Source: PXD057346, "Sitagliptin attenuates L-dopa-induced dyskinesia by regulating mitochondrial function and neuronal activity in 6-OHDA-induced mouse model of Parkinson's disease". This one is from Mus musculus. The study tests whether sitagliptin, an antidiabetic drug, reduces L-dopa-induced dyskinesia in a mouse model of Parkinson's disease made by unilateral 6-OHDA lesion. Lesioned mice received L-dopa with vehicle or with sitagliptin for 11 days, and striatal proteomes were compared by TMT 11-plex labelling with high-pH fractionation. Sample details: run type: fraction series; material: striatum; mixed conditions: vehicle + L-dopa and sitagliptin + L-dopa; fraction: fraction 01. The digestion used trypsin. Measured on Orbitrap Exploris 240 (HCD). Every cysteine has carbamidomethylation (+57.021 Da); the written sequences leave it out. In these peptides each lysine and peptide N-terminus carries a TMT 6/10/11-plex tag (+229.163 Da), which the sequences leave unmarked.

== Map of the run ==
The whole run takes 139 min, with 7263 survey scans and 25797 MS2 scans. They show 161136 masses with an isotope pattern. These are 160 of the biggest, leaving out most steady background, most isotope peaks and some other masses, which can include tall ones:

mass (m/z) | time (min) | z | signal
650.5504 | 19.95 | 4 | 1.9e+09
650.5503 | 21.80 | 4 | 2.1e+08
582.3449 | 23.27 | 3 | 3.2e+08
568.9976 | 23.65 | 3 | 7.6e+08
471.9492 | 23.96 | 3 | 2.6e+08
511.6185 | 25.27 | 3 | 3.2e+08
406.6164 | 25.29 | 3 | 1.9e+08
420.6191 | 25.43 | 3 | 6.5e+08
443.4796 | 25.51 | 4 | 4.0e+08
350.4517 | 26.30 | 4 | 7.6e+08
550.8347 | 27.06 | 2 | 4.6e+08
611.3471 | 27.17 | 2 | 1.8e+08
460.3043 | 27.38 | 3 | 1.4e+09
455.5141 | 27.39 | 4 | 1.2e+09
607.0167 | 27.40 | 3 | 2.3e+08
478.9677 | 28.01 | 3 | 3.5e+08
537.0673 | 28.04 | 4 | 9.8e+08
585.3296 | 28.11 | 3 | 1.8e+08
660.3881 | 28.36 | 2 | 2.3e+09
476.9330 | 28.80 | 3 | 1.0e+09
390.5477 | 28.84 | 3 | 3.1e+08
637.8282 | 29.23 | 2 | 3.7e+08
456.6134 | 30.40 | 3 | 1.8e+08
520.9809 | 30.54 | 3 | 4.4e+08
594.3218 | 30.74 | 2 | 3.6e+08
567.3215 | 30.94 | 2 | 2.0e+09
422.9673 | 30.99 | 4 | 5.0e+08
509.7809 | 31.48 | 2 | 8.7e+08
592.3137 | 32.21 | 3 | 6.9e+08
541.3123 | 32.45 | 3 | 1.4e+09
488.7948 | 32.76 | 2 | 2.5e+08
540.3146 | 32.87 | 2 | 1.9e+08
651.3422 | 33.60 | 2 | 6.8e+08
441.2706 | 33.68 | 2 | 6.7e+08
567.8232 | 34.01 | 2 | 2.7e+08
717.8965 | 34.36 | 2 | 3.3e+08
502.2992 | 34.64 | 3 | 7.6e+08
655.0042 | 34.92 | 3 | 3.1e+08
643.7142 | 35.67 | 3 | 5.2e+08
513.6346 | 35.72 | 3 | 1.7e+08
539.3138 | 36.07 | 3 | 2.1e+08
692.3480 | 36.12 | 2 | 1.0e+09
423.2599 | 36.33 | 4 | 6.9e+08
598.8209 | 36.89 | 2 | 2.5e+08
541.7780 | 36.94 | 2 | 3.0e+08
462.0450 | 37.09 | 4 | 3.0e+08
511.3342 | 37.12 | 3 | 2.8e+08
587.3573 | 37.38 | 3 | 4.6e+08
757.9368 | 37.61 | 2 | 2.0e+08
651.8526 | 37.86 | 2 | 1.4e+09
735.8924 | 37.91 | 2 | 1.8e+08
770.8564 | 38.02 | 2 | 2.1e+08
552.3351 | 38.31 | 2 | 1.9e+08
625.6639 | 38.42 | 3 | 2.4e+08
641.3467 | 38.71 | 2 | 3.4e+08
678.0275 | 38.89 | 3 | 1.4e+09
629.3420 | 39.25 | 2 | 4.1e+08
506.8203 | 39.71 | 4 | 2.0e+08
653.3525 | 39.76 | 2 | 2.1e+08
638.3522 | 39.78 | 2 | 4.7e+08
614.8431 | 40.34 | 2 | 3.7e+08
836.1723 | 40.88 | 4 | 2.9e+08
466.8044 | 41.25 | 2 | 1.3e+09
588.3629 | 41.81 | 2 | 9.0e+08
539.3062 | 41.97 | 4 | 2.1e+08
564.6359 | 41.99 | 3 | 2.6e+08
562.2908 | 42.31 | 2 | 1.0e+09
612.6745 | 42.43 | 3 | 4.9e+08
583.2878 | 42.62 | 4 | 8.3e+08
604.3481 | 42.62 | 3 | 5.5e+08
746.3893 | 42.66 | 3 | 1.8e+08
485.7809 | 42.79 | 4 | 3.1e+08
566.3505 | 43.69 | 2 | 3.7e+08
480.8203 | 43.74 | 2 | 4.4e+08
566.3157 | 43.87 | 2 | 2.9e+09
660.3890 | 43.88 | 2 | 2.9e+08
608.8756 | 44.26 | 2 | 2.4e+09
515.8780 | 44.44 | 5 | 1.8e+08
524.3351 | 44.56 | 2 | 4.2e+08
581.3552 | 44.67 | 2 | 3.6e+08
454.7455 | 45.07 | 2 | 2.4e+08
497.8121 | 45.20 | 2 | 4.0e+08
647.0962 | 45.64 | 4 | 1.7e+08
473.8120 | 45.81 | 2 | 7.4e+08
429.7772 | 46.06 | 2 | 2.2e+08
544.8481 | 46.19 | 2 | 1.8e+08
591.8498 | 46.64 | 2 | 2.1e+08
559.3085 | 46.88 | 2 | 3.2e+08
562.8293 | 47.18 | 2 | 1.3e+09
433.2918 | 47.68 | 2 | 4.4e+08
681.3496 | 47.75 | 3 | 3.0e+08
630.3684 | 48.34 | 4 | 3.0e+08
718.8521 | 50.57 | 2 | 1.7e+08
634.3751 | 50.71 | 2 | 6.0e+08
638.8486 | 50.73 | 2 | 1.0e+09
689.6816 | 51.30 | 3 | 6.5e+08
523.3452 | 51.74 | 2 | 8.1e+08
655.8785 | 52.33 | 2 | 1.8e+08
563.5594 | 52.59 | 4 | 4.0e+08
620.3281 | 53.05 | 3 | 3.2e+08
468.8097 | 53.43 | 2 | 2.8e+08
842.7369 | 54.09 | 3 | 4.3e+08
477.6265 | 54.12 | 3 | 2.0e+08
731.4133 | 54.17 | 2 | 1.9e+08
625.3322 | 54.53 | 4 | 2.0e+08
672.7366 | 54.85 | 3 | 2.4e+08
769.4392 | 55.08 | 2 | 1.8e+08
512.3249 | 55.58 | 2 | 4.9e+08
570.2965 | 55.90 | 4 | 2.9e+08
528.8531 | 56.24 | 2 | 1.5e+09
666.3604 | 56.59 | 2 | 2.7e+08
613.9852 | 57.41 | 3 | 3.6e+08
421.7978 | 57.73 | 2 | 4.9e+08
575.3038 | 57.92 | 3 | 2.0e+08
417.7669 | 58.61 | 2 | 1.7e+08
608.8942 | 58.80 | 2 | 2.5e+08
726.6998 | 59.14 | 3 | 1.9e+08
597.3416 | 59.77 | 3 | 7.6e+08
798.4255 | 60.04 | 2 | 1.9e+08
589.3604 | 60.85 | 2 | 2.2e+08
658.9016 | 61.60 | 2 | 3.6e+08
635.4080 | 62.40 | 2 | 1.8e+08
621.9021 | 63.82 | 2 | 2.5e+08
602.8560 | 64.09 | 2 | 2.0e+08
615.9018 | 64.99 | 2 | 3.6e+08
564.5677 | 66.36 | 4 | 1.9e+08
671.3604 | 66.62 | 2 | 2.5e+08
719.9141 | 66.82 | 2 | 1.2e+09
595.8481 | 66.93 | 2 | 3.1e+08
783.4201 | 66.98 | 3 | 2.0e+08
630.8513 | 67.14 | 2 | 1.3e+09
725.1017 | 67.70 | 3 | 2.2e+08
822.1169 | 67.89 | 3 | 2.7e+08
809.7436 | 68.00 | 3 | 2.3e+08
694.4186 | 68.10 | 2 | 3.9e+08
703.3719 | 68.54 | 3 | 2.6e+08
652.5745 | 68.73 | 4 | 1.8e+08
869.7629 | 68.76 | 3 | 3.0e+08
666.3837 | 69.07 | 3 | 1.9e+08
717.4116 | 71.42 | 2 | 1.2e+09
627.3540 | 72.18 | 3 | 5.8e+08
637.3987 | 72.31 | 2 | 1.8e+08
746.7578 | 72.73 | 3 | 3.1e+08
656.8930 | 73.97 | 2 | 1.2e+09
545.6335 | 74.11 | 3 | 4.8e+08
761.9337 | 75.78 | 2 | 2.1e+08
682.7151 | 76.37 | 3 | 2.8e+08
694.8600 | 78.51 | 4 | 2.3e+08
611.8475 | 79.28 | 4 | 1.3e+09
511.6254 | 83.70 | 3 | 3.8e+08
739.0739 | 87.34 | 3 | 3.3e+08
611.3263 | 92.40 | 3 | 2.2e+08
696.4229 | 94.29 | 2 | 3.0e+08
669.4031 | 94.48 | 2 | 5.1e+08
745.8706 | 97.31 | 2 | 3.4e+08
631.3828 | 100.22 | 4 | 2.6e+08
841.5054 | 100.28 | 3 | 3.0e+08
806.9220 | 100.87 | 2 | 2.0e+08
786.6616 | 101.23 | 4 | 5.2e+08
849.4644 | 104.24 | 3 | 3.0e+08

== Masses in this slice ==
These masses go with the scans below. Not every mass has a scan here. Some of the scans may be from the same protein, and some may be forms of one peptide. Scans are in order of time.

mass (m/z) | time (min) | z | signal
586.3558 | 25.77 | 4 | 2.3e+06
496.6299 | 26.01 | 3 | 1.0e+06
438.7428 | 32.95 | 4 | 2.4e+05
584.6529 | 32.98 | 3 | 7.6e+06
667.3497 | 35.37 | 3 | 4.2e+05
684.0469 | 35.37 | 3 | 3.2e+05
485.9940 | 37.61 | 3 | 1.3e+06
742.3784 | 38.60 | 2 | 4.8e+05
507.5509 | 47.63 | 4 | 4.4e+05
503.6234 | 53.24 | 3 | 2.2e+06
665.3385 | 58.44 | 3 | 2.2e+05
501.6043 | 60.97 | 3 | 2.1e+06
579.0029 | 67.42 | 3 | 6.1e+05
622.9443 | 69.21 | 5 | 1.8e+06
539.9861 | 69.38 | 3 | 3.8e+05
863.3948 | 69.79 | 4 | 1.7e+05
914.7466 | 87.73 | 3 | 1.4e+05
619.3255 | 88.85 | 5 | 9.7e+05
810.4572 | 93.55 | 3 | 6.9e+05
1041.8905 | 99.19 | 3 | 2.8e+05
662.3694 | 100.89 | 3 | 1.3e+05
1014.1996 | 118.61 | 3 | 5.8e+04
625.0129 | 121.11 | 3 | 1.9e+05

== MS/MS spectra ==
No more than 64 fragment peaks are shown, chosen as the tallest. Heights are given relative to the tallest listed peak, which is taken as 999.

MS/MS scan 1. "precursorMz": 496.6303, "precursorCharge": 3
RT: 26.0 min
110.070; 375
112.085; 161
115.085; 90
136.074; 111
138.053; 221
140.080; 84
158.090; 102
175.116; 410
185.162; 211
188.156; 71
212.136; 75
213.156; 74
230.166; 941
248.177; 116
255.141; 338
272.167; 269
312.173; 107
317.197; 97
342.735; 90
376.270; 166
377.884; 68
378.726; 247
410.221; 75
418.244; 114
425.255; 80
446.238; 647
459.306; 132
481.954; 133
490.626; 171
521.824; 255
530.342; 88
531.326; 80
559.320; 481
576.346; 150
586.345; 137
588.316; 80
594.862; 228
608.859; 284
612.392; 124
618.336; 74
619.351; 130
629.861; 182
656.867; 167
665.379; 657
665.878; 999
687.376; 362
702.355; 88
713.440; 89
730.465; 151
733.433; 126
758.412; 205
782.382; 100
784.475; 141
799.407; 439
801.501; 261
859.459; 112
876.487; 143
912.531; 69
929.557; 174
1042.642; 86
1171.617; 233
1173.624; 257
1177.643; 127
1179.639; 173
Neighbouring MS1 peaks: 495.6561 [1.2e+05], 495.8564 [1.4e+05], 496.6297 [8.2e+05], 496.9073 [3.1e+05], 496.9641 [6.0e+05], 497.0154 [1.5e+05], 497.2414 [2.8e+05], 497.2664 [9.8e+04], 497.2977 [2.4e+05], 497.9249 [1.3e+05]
Rank 1: SELQATKPR - 99%
Protein: Phosphodiesterase (Pde7b, E9Q0W7)
Peak labels: cleaved tag (230.166) | b2 (446.238) | b3 (559.320) | y1 (175.116) | b4 (687.376) | y2-NH3 (255.141) | b7^2+ (608.859) | y2 (272.167) | y5 (801.501) | y7^2+ (521.824) | b5 (758.412) | y6 (929.557) | parent-H2O^3+ (490.626) | R-NH3 immonium (112.085) | y4 (730.465) | y5-NH3 (784.475) | y8^2+ (586.345) | y3-NH3 (612.392) | a2 (418.244) | b6 (859.459) | y1-NH3 (158.090) | b1 (317.197) | y4-NH3 (713.440) | int. ATK (530.342) | y7 (1042.642) | a3 (531.326) | y6-NH3 (912.531)

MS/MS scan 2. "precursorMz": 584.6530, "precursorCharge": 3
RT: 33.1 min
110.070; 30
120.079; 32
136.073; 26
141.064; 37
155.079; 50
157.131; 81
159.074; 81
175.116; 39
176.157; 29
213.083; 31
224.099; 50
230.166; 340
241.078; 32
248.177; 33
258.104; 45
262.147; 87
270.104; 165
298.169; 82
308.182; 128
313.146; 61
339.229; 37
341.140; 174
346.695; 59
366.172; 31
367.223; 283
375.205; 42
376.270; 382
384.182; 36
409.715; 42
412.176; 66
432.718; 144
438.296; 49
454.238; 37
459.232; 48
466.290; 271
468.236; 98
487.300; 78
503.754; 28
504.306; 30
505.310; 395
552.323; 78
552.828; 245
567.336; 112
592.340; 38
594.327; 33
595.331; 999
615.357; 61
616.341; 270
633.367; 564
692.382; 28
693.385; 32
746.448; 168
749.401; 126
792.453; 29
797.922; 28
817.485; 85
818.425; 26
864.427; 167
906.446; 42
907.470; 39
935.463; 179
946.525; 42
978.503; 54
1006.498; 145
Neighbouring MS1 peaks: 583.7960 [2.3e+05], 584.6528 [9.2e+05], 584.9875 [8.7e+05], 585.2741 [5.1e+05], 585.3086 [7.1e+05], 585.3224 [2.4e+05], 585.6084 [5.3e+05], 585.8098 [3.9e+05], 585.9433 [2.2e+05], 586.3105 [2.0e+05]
Rank 1: HVEPGN(+0.98)AAIQEK - 99%
Protein: Hydroxyacylglutathione hydrolase, mitochondrial (Hagh, Q99KB8)
Peak labels: b3 (595.331) | y3 (633.367) | y2 (505.310) | y1 (376.270) | cleaved tag (230.166) | b1 (367.223) | b2 (466.290) | y3-NH3 (616.341) | b7 (935.463) | int. PGN(+0.98)A (341.140) | y4 (746.448) | b6 (864.427) | int. PGN(+0.98) (270.104) | b8 (1006.498) | b6^2+ (432.718) | y3-H2O^2+ (308.182) | b5 (749.401) | a3 (567.336) | b7^2+ (468.236) | y5 (817.485) | b3^2+ (298.169) | y2-H2O (487.300) | int. PGN(+0.98)AA (412.176) | y3-H2O (615.357) | b4^2+ (346.695) | a8 (978.503) | int. PG (155.079) | a2 (438.296) | b7-H2O^2+ (459.232) | int. QE (258.104) | b5^2+ (375.205) | a7 (907.470) | a1 (339.229) | H immonium (110.070) | b4 (692.382) | b8^2+ (503.754)

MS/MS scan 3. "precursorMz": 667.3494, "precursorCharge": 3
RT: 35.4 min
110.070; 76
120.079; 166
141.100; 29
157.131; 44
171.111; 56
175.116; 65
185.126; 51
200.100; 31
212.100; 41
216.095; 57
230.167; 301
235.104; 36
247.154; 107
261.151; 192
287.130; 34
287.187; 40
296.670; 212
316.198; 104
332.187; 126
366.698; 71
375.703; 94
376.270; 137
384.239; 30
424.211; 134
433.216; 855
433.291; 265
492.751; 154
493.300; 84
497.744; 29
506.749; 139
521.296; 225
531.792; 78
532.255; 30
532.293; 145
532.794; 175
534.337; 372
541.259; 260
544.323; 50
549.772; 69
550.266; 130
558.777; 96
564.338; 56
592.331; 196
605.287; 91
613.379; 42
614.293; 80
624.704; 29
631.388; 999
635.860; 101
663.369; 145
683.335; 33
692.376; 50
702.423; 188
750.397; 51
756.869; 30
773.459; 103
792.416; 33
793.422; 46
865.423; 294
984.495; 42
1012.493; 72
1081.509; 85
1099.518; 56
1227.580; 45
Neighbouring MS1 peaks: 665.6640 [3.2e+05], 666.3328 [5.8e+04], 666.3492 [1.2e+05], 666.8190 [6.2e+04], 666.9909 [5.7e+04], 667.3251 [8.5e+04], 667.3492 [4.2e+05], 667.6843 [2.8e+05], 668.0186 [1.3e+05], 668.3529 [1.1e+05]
Rank 1: GPHAASDFSQAAPTGK - 99%
Protein: Melanoma-associated antigen D1 (Maged1, Q9QYH6)
Peak labels: y4 (631.388) | b7^2+ (433.216) | y3 (534.337) | cleaved tag (230.167) | b7 (865.423) | y2 (433.291) | b9-H2O^2+ (541.259) | b3 (521.296) | b4^2+ (296.670) | b4 (592.331) | b3^2+ (261.151) | y5 (702.423) | F immonium (120.079) | b5 (663.369) | b8^2+ (506.749) | y1 (376.270) | b7-H2O^2+ (424.211) | b9^2+ (550.266) | b5^2+ (332.187) | y4^2+ (316.198) | y6 (773.459) | b6^2+ (375.703) | b10-H2O^2+ (605.287) | b9-H2O (1081.509) | a3 (493.300) | b10^2+ (614.293) | H immonium (110.070) | b8 (1012.493) | b6-H2O^2+ (366.698) | int. SQ (216.095) | b9 (1099.518) | a4 (564.338) | b6 (750.397) | b10 (1227.580) | y4-H2O (613.379) | a8 (984.495) | b1 (287.187) | int. FS (235.104) | int. SQA (287.130) | int. QA (200.100) | b2 (384.239) | b8-H2O^2+ (497.744)

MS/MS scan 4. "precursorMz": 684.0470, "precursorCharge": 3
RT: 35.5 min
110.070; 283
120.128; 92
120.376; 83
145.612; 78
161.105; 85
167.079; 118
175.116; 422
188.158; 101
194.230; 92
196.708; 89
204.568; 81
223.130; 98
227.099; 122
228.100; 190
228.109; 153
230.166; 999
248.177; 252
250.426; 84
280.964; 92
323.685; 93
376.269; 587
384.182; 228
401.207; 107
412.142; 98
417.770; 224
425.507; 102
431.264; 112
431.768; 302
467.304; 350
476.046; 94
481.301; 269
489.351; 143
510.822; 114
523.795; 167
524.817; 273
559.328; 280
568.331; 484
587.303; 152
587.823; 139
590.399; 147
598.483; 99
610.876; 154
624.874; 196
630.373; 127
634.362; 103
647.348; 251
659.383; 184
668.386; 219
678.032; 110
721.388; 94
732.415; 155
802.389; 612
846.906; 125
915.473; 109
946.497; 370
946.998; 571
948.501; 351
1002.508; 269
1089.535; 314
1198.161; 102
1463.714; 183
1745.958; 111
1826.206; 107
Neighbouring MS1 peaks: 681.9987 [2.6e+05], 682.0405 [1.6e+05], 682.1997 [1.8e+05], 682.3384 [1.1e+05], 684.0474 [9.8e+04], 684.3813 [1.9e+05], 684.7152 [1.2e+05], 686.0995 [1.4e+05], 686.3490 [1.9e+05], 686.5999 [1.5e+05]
Rank 1: KTSSVSSISQVSPER - 99%
Protein: Phosphatidylinositol 4-kinase alpha (Pi4ka, E9Q3L2)
Peak labels: cleaved tag (230.166) | y7 (802.389) | b7^2+ (568.331) | y1 (175.116) | y10 (1089.535) | b4^2+ (431.768) | b7-H2O^2+ (559.328) | b6^2+ (524.817) | y9 (1002.508) | b5^2+ (481.301) | y3-NH3 (384.182) | b9^2+ (668.386) | b8^2+ (624.874) | b9-H2O^2+ (659.383) | y14 (1463.714) | b10^2+ (732.415) | y5 (587.303) | y8 (915.473) | y3 (401.207)

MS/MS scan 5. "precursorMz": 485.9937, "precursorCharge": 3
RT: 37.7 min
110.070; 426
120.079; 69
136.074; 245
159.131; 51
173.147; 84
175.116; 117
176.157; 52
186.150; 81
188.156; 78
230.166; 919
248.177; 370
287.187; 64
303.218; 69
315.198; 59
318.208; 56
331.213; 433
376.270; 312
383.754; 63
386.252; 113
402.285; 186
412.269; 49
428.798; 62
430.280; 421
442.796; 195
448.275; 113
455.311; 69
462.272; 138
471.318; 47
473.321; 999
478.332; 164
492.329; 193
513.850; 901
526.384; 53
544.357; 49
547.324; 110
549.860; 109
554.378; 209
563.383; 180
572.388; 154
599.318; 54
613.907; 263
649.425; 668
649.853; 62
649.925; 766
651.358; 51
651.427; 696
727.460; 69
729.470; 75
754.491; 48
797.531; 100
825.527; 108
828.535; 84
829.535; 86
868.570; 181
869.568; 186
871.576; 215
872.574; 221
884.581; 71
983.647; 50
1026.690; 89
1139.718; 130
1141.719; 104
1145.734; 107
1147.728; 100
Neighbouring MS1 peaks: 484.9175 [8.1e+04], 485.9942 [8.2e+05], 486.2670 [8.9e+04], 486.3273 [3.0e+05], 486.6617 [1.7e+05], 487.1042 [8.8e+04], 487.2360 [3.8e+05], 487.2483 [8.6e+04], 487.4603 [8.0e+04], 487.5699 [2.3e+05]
Rank 1: TVPKVPK - 99%
Protein: NHL repeat-containing protein 2 (Nhlrc2, Q8BZW8)
Peak labels: y2 (473.321) | cleaved tag (230.166) | y5^2+ (513.850) | int. PKVP (651.427) | b1 (331.213) | b2 (430.280) | y1 (376.270) | y3-H2O (554.378) | b4^2+ (442.796) | b5^2+ (492.329) | a2 (402.285) | y6^2+ (563.383) | y3 (572.388) | y5 (1026.690) | b4 (884.581) | y2-H2O (455.311) | a1 (303.218) | b5 (983.647) | b2-H2O (412.269)

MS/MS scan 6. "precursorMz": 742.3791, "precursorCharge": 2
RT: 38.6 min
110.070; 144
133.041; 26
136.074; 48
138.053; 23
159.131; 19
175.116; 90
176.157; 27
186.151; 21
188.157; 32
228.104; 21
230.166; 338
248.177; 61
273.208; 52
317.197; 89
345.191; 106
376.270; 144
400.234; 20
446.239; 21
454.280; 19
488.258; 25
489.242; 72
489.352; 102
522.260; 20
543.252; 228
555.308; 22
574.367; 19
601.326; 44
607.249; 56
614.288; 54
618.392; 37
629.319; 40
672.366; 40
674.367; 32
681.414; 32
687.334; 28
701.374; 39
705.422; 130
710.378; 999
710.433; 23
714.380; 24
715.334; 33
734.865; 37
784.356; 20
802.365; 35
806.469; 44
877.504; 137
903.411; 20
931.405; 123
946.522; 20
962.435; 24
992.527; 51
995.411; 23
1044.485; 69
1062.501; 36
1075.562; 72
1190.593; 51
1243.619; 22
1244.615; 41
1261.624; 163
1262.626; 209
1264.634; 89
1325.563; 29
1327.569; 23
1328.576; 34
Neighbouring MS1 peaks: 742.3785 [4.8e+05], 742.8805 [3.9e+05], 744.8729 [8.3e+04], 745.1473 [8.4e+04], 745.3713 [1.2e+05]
Rank 1: DM(+15.99)DATSELK - 99%
Protein: ER membrane protein complex subunit 5 (Mmgt1, Q8K273)
Peak labels: parent-CH4SO^2+ (710.378) | cleaved tag (230.166) | b3-CH4SO (543.252) | y1 (376.270) | y6 (877.504) | y4 (705.422) | b7-CH4SO (931.405) | b1 (345.191) | y2 (489.352) | a1 (317.197) | y8-CH4SO (1075.562) | b8-CH4SO (1044.485) | b3 (607.249) | b4-CH4SO (614.288) | y7 (992.527) | y5 (806.469) | y3 (618.392) | b6-CH4SO (802.365) | b5-CH4SO (715.334) | y7-NH3^2+ (488.258) | b7 (995.411)

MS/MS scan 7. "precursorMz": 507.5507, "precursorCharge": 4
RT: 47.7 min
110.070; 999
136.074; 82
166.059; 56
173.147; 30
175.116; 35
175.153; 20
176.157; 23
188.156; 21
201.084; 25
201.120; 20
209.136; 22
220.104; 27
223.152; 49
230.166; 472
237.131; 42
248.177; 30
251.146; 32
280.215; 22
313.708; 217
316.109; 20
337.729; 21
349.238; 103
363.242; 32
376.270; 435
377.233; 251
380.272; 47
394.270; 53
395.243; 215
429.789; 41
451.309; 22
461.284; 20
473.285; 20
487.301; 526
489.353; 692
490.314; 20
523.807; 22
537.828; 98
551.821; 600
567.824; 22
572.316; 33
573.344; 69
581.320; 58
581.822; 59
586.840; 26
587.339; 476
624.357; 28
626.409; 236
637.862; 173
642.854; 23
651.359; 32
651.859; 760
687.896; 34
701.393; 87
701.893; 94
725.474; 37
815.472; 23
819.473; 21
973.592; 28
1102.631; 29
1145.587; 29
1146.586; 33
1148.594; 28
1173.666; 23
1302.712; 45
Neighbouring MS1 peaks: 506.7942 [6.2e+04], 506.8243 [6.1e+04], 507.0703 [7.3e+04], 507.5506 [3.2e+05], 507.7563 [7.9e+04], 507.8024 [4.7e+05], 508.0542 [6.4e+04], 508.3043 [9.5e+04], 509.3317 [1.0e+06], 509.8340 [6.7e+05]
Rank 1: KSLADEAEVHLK - 99%
Protein: Growth arrest-specific protein 7 (Gas7, Q60780)
Peak labels: H immonium (110.070) | b8^2+ (651.859) | y2 (489.353) | b6^2+ (551.821) | b5^2+ (487.301) | b7^2+ (587.339) | cleaved tag (230.166) | y1 (376.270) | y3 (626.409) | y3^2+ (313.708) | b9^2+ iso1 (701.893) | b9^2+ (701.393) | b3^2+ (394.270) | int. HL-CO (223.152) | b8 (1302.712) | int. VH (237.131) | b4^2+ (429.789) | y4 (725.474) | int. HL (251.146) | y4^2+ (363.242) | b6 (1102.631) | b5 (973.592) | int. EA (201.084) | b7 (1173.666) | b8-H2O^2+ (642.854) | int. VH-CO (209.136) | b2^2+ (337.729) | int. ADE (316.109) | int. SL (201.120)

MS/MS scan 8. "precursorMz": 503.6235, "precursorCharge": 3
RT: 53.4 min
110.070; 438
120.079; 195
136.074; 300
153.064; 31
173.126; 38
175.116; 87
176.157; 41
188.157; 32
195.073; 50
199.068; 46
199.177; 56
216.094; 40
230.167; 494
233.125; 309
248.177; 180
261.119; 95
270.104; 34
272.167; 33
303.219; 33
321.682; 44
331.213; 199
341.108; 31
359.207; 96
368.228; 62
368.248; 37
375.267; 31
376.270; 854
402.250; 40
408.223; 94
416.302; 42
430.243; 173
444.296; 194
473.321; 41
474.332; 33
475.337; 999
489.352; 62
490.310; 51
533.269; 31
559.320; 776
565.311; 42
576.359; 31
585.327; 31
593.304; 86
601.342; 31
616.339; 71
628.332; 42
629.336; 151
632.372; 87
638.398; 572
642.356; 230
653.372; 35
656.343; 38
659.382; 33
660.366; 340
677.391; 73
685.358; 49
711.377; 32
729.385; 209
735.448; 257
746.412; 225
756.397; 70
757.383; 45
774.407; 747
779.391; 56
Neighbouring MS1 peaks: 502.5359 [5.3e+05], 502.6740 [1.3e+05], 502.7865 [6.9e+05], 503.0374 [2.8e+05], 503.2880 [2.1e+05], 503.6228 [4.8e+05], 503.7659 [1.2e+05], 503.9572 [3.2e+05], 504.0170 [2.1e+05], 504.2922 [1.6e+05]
Rank 1: TLDTNPYVK - 99%
Protein: Mitochondrial inner membrane protease ATP23 homolog (Atp23, Q9CWQ3)
Peak labels: y2 (475.337) | y1 (376.270) | b3 (559.320) | b5 (774.407) | y3 (638.398) | cleaved tag (230.167) | b4 (660.366) | int. PY-CO (233.125) | Y immonium (136.074) | y4 (735.448) | b4-H2O (642.356) | a5 (746.412) | b1 (331.213) | b2 (444.296) | int. PY (261.119) | a4 (632.372) | b5-H2O (756.397) | y4^2+ (368.228) | b5-NH3 (757.383) | a2 (416.302) | int. TN (216.094) | a1 (303.219)

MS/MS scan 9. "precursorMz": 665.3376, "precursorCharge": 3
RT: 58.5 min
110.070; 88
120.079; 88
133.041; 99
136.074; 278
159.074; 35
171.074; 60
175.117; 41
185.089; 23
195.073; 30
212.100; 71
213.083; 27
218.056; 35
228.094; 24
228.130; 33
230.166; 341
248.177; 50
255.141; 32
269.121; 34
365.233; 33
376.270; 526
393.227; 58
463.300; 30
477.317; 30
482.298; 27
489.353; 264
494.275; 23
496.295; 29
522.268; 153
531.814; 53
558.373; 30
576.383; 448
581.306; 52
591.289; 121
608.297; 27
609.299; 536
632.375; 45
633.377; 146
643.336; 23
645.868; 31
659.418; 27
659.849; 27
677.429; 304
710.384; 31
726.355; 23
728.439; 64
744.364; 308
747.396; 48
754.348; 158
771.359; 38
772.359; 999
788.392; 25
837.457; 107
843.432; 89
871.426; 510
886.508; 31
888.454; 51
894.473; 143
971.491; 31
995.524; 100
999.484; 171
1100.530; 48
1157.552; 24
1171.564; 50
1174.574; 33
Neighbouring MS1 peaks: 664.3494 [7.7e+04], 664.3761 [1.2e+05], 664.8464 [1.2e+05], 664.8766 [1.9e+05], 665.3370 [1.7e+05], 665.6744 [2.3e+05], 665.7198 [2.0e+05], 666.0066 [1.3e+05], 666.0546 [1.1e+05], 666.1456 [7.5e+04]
Rank 1: YESYVQTGCTSLK - 99%
Protein: Katanin p80 WD40 repeat-containing subunit B1 (Katnb1, Q8BG40)
Peak labels: b4 (772.359) | b3 (609.299) | y1 (376.270) | b5 (871.426) | y3 (576.383) | cleaved tag (230.166) | a4 (744.364) | y4 (677.429) | Y immonium (136.074) | y2 (489.353) | b6 (999.484) | b4-H2O (754.348) | b2 (522.268) | y6 (894.473) | b3-H2O (591.289) | y5 (837.457) | y7 (995.524) | C(cam) immonium (133.041) | a5 (843.432) | b1 (393.227) | a3 (581.306) | b7 (1100.530) | int. GC (218.056) | int. TG (159.074) | a1 (365.233) | int. VQ (228.130) | a6 (971.491) | y3-H2O (558.373) | y4-H2O (659.418) | b8 (1157.552) | a2 (494.275)

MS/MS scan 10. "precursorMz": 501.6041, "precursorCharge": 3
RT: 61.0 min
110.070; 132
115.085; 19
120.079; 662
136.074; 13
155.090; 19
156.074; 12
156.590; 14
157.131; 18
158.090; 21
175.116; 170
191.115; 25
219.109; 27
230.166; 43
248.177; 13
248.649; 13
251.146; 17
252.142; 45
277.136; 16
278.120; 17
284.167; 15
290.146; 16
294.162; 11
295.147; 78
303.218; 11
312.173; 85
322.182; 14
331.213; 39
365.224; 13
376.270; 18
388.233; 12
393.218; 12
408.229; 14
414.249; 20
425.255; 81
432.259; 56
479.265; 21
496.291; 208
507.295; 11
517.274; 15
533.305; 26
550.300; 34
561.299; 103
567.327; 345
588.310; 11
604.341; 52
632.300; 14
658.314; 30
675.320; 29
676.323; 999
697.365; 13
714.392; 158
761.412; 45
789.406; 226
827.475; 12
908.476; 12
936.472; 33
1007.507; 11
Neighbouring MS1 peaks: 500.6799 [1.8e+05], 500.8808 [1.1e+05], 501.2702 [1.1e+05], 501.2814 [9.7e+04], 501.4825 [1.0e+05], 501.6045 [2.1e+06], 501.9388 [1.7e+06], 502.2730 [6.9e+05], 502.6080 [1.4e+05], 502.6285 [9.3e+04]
Rank 1: TTEDLFAAIHR - 99%
Protein: NHS-like protein 1 (Nhsl1, Q8CAF4)
Peak labels: b4 (676.323) | F immonium (120.079) | y5 (567.327) | b5 (789.406) | y4 (496.291) | y1 (175.116) | y6 (714.392) | H immonium (110.070) | b3 (561.299) | y2 (312.173) | y3 (425.255) | y2-NH3 (295.147) | b2 (432.259) | a5 (761.412) | cleaved tag (230.166) | b1 (331.213) | y5-NH3 (550.300) | b6 (936.472) | b4-H2O (658.314) | int. FA (219.109) | a3 (533.305) | int. FA-CO (191.115) | y1-NH3 (158.090) | y4-NH3 (479.265) | int. IH (251.146) | int. FAA (290.146) | y5^2+ (284.167) | y3-NH3 (408.229) | y2^2+ (156.590) | int. AIH (322.182) | y4^2+ (248.649) | y6-NH3 (697.365) | int. AAIH (393.218) | a6 (908.476) | y7 (827.475) | y2-H2O (294.162) | b7 (1007.507) | a1 (303.218)

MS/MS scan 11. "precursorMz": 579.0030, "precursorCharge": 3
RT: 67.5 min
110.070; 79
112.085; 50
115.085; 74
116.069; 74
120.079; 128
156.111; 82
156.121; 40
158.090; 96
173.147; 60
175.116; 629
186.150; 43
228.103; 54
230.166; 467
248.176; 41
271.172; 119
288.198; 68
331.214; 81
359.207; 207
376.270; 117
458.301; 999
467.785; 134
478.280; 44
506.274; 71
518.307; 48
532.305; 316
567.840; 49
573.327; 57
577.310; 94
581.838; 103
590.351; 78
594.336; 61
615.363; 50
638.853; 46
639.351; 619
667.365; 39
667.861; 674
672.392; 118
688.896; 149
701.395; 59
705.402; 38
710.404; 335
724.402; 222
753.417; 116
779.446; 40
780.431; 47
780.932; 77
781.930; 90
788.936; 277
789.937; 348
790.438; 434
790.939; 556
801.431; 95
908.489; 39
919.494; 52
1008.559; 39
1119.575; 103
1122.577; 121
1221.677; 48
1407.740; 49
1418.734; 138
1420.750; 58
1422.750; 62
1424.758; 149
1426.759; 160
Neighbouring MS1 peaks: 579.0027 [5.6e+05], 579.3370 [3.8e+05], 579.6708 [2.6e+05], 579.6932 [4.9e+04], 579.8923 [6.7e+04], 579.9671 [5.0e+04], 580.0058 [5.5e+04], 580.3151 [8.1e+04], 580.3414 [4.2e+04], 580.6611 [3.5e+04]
Rank 1: EFAKEVDGLLR - 99%
Protein: DnaJ homolog subfamily C member 10 (Dnajc10, Q9DC23)
Peak labels: y4 (458.301) | b8^2+ (667.861) | y1 (175.116) | b7^2+ (639.351) | cleaved tag (230.166) | b5^2+ (532.305) | b9^2+ (724.402) | b1 (359.207) | y10^2+ (688.896) | b4^2+ (467.785) | F immonium (120.079) | y2-NH3 (271.172) | y6 (672.392) | b6^2+ (581.838) | y1-NH3 (158.090) | y7 (801.431) | b3 (577.310) | a1 (331.214) | b2 (506.274) | y2 (288.198) | int. KEVD (701.395) | y5 (573.327) | y9^2+ (615.363) | R-NH3 immonium (112.085) | a2 (478.280) | int. FAKE (705.402)

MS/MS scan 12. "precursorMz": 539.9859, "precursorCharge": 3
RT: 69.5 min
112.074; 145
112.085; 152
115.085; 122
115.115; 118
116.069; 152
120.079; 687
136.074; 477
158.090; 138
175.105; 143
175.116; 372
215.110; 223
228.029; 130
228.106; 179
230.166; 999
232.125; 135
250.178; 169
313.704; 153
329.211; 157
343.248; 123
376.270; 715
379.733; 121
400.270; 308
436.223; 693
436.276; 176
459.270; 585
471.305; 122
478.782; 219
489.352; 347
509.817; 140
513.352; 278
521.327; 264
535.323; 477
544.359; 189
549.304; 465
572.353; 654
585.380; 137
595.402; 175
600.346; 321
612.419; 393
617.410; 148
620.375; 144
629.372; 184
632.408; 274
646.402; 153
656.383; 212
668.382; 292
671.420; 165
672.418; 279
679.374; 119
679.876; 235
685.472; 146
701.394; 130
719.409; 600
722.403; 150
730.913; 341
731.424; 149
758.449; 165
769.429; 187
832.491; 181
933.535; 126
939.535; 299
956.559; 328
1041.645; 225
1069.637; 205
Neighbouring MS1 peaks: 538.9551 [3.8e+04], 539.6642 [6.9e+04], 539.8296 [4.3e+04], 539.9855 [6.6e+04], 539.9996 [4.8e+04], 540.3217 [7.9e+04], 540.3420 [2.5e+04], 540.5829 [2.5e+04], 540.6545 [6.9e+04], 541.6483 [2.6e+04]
Rank 1: IRGETLGLIGFGR - 99%
Protein: C-terminal-binding protein 2 (Ctbp2, P56546)
Peak labels: cleaved tag (230.166) | y4 (436.223) | F immonium (120.079) | y7 (719.409) | b8^2+ (535.323) | y5 (549.304) | y1 (175.116) | b7 (956.559) | b7-NH3 (939.535) | b4-NH3 (668.382) | a8 (1041.645) | y2-NH3 (215.110) | b7^2+ (478.782) | b8 (1069.637) | b5-NH3 (769.429) | y8 (832.491) | b2^2+ (250.178) | R-NH3 immonium (112.085) | b10^2+ (620.375) | y1-NH3 (158.090) | y9 (933.535) | b1 (343.248)

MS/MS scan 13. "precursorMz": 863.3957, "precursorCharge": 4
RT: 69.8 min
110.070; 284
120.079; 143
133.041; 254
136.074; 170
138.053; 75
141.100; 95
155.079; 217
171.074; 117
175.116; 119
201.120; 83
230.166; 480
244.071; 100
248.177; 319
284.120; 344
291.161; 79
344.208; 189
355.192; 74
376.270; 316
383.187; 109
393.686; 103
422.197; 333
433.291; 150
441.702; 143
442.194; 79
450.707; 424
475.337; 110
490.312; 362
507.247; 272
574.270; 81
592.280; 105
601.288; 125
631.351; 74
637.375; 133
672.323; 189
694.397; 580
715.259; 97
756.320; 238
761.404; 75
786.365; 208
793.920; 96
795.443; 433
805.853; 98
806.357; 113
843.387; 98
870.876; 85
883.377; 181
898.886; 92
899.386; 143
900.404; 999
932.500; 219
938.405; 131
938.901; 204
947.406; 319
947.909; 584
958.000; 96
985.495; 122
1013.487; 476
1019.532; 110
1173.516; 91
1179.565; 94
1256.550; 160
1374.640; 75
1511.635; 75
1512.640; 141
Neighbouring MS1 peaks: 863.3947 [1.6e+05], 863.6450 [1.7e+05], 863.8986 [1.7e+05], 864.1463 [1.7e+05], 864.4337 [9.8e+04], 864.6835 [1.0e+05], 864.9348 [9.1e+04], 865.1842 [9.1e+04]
Rank 1: NPCANGGLCTVLAPGEVGCDCSHTGFGGK - 99%
Protein: Neurexin-2 (Nrxn2, E9Q7X7)
Peak labels: b7 (900.404) | y16^2+ iso1 (947.909) | y5 (694.397) | cleaved tag (230.166) | b8 (1013.487) | y6 (795.443) | y3 (490.312) | int. PGE (284.120) | y16^2+ (947.406) | y1 (376.270) | H immonium (110.070) | C(cam) immonium (133.041) | y12^2+ (756.320) | y7 (932.500) | int. PG (155.079) | b5 (786.365) | y16-NH3^2+ (938.901) | b1 (344.208) | b4 (672.323) | b7-NH3 (883.377) | b10-H2O (1256.550) | y2 (433.291) | F immonium (120.079) | y15^2+ iso1 (899.386) | y4 (637.375) | y16-H2O^2+ (938.405) | b3 (601.288) | a8 (985.495) | y13^2+ iso1 (806.357) | y8 (1019.532) | int. PGEV (383.187) | b6 (843.387) | y13^2+ (805.853) | y9 (1179.565) | y15^2+ (898.886) | b9 (1173.516) | int. TV (201.120) | y12 (1511.635)

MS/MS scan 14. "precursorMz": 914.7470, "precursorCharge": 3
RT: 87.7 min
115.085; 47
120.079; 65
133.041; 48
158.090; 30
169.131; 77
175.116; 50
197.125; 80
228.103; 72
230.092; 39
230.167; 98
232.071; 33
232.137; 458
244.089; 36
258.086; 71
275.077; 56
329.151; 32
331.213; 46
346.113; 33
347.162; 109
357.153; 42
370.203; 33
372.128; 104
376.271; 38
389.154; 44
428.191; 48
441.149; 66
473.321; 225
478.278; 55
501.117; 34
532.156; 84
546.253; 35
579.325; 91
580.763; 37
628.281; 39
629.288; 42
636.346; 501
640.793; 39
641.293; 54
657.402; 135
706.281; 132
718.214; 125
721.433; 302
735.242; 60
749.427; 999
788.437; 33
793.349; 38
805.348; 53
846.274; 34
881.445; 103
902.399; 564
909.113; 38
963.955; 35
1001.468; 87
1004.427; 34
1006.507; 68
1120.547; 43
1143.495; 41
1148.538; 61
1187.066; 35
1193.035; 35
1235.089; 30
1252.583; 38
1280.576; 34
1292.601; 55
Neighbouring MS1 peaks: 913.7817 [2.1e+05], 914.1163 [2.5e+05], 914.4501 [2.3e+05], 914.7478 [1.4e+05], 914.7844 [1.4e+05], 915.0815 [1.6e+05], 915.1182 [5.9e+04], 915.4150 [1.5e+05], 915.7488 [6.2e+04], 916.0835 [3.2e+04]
Rank 1: TFTGLPCNCADQFVPVCAQN(+0.98)GR - 99%
Protein: Reversion-inducing cysteine-rich protein with Kazal motifs (Reck, Q9Z0J1)
Peak labels: b5 (749.427) | y8 (902.399) | b4 (636.346) | y2 (232.137) | a5 (721.433) | y6 (706.281) | int. PCNCAD (718.214) | y3 (347.162) | int. PCN (372.128) | cleaved tag (230.167) | b3 (579.325) | y9 (1001.468) | int. PCNC (532.156) | int. VP (197.125) | int. VP-CO (169.131) | int. PC (258.086) | b7 (1006.507) | F immonium (120.079) | y10 (1148.538) | int. CN (275.077) | b2 (478.278) | y7 (805.348) | y1 (175.116) | int. GLPC (428.191) | C(cam) immonium (133.041) | b1 (331.213) | b8 (1120.547) | int. PVC (357.153) | int. PC-CO (230.092) | a9 (1252.583) | int. DQ (244.089) | y5 (546.253) | b9 (1280.576) | int. CA (232.071) | int. NCA (346.113) | y3-H2O (329.151) | y1-NH3 (158.090)

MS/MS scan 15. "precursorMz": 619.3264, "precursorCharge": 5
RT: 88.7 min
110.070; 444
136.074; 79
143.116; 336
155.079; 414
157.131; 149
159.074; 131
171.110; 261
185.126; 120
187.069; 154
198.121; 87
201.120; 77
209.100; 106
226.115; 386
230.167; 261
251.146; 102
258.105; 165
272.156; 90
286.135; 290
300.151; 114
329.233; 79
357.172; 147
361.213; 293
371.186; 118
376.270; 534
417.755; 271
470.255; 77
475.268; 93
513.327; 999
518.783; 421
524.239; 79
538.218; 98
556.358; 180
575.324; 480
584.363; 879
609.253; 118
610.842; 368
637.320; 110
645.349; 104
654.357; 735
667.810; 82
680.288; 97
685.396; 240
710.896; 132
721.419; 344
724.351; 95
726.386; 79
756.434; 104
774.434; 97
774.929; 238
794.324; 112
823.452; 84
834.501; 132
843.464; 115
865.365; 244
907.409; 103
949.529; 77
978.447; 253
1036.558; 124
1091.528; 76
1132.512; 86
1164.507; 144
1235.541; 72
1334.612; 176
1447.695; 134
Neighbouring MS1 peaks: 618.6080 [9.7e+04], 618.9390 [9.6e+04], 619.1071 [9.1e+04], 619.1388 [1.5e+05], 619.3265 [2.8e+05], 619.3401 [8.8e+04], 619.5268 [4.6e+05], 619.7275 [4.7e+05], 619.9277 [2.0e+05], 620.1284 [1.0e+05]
Rank 1: VLNEAVGAMMYHTITLTREDLEK - 90%
Protein: C-terminal-binding protein 2 (Ctbp2, P56546)
Peak labels: y1 (376.270) | H immonium (110.070) | cleaved tag (230.167) | b4 (685.396) | b3 (556.358) | b5 (756.434) | y11^2+ (774.434) | b1 (329.233) | Y immonium (136.074)

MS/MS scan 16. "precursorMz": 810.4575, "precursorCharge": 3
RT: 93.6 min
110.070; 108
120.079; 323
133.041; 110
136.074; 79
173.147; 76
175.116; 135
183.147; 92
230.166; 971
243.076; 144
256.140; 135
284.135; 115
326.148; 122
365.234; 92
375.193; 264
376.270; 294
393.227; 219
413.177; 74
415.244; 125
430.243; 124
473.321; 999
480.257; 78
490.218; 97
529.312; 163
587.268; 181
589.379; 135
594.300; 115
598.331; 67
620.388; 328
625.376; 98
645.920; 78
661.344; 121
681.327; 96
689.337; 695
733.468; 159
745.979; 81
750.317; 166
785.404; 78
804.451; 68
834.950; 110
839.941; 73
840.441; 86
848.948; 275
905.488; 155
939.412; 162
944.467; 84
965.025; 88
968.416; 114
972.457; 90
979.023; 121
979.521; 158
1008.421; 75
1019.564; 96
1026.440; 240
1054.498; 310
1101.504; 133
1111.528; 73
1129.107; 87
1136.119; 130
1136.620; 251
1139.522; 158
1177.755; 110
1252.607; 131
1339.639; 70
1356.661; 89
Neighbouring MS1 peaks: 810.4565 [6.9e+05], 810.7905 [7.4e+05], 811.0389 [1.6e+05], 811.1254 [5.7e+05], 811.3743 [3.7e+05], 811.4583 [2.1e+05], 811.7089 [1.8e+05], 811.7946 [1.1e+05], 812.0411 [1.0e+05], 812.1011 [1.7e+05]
Rank 1: YSNSEESLLSKLFPK - 99%
Protein: Phosphatidylinositol 4-kinase alpha (Pi4ka, E9Q3L2)
Peak labels: y2 (473.321) | cleaved tag (230.166) | y3 (620.388) | F immonium (120.079) | y1 (376.270) | b11^2+ (848.948) | b7 (1026.440) | b1 (393.227) | b6 (939.412) | y4 (733.468) | b13^2+ iso1 (979.521) | b8 (1139.522) | b12^2+ (905.488) | y6^2+ (589.379) | b9 (1252.607) | b13^2+ (979.023) | b3 (594.300) | y6 (1177.755) | b4 (681.327) | a1 (365.234) | b11-NH3^2+ (840.441) | y9^2+ (745.979) | Y immonium (136.074) | y7^2+ (645.920) | b2 (480.257) | a8 (1111.528) | b11-H2O^2+ (839.941) | b10 (1339.639) | parent-H2O^3+ (804.451)

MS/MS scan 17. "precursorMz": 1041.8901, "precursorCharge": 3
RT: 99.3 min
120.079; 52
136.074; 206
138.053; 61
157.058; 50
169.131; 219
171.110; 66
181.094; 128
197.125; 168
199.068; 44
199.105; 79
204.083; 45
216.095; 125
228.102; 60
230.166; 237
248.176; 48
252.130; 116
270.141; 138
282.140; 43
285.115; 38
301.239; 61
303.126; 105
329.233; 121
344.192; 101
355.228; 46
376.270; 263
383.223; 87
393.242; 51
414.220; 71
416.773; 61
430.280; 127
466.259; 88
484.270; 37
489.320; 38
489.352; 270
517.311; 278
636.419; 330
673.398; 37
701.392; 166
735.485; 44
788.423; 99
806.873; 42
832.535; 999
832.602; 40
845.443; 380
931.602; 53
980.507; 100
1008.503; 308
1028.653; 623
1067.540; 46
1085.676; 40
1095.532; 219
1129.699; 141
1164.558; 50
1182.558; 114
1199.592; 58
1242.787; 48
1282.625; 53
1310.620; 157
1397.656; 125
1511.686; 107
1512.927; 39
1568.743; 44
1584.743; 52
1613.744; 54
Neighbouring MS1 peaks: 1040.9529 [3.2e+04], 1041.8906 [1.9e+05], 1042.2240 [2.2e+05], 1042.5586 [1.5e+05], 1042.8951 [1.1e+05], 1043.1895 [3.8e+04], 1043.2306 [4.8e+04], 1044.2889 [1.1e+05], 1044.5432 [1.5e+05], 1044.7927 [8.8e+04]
Rank 1: VTSPSSGYSSQSNTPTALTPVPVFLK - 99%
Protein: NHS-like protein 1 (Nhsl1, Q8CAF4)
Peak labels: y5 (832.535) | y7 (1028.653) | b7 (845.443) | y3 (636.419) | b8 (1008.503) | b3 (517.311) | y2 (489.352) | y1 (376.270) | cleaved tag (230.166) | int. PV-CO (169.131) | b9 (1095.532) | Y immonium (136.074) | int. PV (197.125) | b5 (701.392) | b11 (1310.620) | y8 (1129.699) | int. PTA (270.141) | int. TP-H2O (181.094) | b2 (430.280) | int. SQ (216.095) | b12 (1397.656) | b1 (329.233) | int. PTA-H2O (252.130) | b10 (1182.558) | b13 (1511.686) | int. SSQ (303.126) | int. PVF (344.192) | a8 (980.507) | b6 (788.423) | int. PTAL (383.223) | int. TP (199.105) | int. TP-CO (171.110) | a1 (301.239) | y5^2+ (416.773) | a11 (1282.625) | y6 (931.602) | F immonium (120.079) | int. PVPV (393.242) | b10-H2O (1164.558) | y9 (1242.787) | a9 (1067.540) | y4 (735.485) | int. SSQ-H2O (285.115) | a3 (489.320) | int. PTALT (484.270) | a5 (673.398)

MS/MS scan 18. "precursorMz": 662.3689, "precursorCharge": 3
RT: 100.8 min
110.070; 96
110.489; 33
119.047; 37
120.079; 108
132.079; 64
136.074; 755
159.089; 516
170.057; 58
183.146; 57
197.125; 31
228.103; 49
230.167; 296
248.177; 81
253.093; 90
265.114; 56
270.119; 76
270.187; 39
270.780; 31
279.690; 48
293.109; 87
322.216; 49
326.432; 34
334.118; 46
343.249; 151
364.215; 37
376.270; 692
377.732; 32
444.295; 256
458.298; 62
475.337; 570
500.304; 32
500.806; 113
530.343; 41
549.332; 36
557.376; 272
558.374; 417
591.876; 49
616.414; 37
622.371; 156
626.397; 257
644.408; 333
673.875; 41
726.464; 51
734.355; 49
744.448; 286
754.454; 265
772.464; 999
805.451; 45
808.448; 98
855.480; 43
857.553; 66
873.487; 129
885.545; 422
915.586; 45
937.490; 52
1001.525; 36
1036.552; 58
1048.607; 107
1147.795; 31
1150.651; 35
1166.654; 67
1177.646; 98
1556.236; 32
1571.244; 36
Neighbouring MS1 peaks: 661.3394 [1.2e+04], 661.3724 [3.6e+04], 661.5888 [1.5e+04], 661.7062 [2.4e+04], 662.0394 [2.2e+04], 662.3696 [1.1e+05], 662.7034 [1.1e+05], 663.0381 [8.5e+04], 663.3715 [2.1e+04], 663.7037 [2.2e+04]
Rank 1: LTLSQIYEWM(+15.99)VK - 99%
Protein: Forkhead box protein O1 (Foxo1, Q9R1E0)
Peak labels: b5 (772.464) | Y immonium (136.074) | y1 (376.270) | y2 (475.337) | W immonium (159.089) | b6 (885.545) | y3-CH4SO (558.374) | b4 (644.408) | cleaved tag (230.167) | y4-CH4SO (744.448) | b3 (557.376) | b5-H2O (754.454) | b4-H2O (626.397) | b2 (444.295) | y3 (622.371) | b1 (343.249) | y5-CH4SO (873.487) | b7 (1048.607) | b8 (1177.646) | y4 (808.448) | int. YE (293.109) | a6 (857.553) | y6-CH4SO (1036.552) | int. YE-CO (265.114) | y5 (937.490) | int. WM(+15.99) (334.118) | a4 (616.414)

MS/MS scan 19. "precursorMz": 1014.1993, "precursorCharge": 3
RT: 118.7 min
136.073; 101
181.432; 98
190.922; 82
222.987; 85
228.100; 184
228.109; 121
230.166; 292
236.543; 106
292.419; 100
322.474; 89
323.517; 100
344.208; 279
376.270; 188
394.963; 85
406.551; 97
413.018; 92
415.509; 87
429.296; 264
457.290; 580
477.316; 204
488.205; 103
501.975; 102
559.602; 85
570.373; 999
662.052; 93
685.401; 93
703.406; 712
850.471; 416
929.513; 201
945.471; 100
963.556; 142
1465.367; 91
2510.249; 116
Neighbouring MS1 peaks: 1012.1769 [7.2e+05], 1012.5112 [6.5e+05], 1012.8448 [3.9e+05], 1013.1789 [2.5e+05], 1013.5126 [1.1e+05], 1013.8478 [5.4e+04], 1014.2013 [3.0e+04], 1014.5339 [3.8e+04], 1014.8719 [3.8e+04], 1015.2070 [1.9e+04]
Rank 1: no confident match

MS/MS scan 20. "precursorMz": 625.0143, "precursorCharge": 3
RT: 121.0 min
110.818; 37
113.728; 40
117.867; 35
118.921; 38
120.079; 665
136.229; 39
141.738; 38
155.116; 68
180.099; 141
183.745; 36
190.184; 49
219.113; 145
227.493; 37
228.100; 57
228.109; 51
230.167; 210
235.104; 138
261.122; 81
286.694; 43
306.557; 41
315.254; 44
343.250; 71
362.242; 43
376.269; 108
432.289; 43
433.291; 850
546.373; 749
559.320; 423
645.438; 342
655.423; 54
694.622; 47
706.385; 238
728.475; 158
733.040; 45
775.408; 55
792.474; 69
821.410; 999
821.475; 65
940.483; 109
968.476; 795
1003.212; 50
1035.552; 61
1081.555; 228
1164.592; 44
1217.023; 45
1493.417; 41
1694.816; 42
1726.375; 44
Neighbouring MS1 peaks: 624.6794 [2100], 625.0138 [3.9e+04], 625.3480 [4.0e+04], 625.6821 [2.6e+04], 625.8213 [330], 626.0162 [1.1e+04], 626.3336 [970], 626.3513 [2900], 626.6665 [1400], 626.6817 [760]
Rank 1: unassigned

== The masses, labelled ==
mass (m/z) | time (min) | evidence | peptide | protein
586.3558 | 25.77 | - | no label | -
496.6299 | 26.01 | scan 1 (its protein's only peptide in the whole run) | SELQATKPR | Pde7b (rests on one peptide)
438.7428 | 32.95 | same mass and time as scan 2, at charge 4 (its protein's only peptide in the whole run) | HVEPGN(+0.98)AAIQEK | Hagh (rests on one peptide)
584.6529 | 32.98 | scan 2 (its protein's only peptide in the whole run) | HVEPGN(+0.98)AAIQEK | Hagh (rests on one peptide)
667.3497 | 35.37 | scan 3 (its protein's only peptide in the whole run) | GPHAASDFSQAAPTGK | Maged1 (rests on one peptide)
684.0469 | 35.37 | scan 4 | KTSSVSSISQVSPER | Pi4ka
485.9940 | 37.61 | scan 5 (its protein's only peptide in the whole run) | TVPKVPK | Nhlrc2 (rests on one peptide)
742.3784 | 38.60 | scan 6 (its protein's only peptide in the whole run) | DM(+15.99)DATSELK | Mmgt1 (rests on one peptide)
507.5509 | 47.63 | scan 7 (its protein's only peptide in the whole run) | KSLADEAEVHLK | Gas7 (rests on one peptide)
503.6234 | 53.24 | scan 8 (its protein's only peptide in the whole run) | TLDTNPYVK | Atp23 (rests on one peptide)
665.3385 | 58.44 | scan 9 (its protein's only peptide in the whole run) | YESYVQTGCTSLK | Katnb1 (rests on one peptide)
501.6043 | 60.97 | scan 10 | TTEDLFAAIHR | Nhsl1
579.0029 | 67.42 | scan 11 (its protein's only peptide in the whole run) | EFAKEVDGLLR | Dnajc10 (rests on one peptide)
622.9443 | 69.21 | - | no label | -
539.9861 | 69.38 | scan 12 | IRGETLGLIGFGR | Ctbp2
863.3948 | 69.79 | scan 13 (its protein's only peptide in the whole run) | NPCANGGLCTVLAPGEVGCDCSHTGFGGK | Nrxn2 (rests on one peptide)
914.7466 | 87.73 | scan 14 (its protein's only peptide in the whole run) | TFTGLPCNCADQFVPVCAQN(+0.98)GR | Reck (rests on one peptide)
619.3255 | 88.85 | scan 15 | VLNEAVGAMMYHTITLTREDLEK | Ctbp2
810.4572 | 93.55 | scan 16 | YSNSEESLLSKLFPK | Pi4ka
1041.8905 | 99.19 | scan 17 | VTSPSSGYSSQSNTPTALTPVPVFLK | Nhsl1
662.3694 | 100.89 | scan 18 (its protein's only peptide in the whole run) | LTLSQIYEWM(+15.99)VK | Foxo1 (rests on one peptide)
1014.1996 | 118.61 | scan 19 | no label | -
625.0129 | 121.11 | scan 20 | no label | -

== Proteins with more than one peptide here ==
- Scans 4 and 16: 2 peptides of Phosphatidylinositol 4-kinase alpha (Pi4ka, E9Q3L2). These scans cover residues 200-214 and 257-271 of its 2105 residues.
- Scans 10 and 17: 2 peptides of NHS-like protein 1 (Nhsl1, Q8CAF4). These scans cover residues 839-864 and 1343-1353 of its 1587 residues.
- Scans 12 and 15: 2 peptides of C-terminal-binding protein 2 (Ctbp2, P56546). These scans cover residues 72-94 and 178-190 of its 445 residues.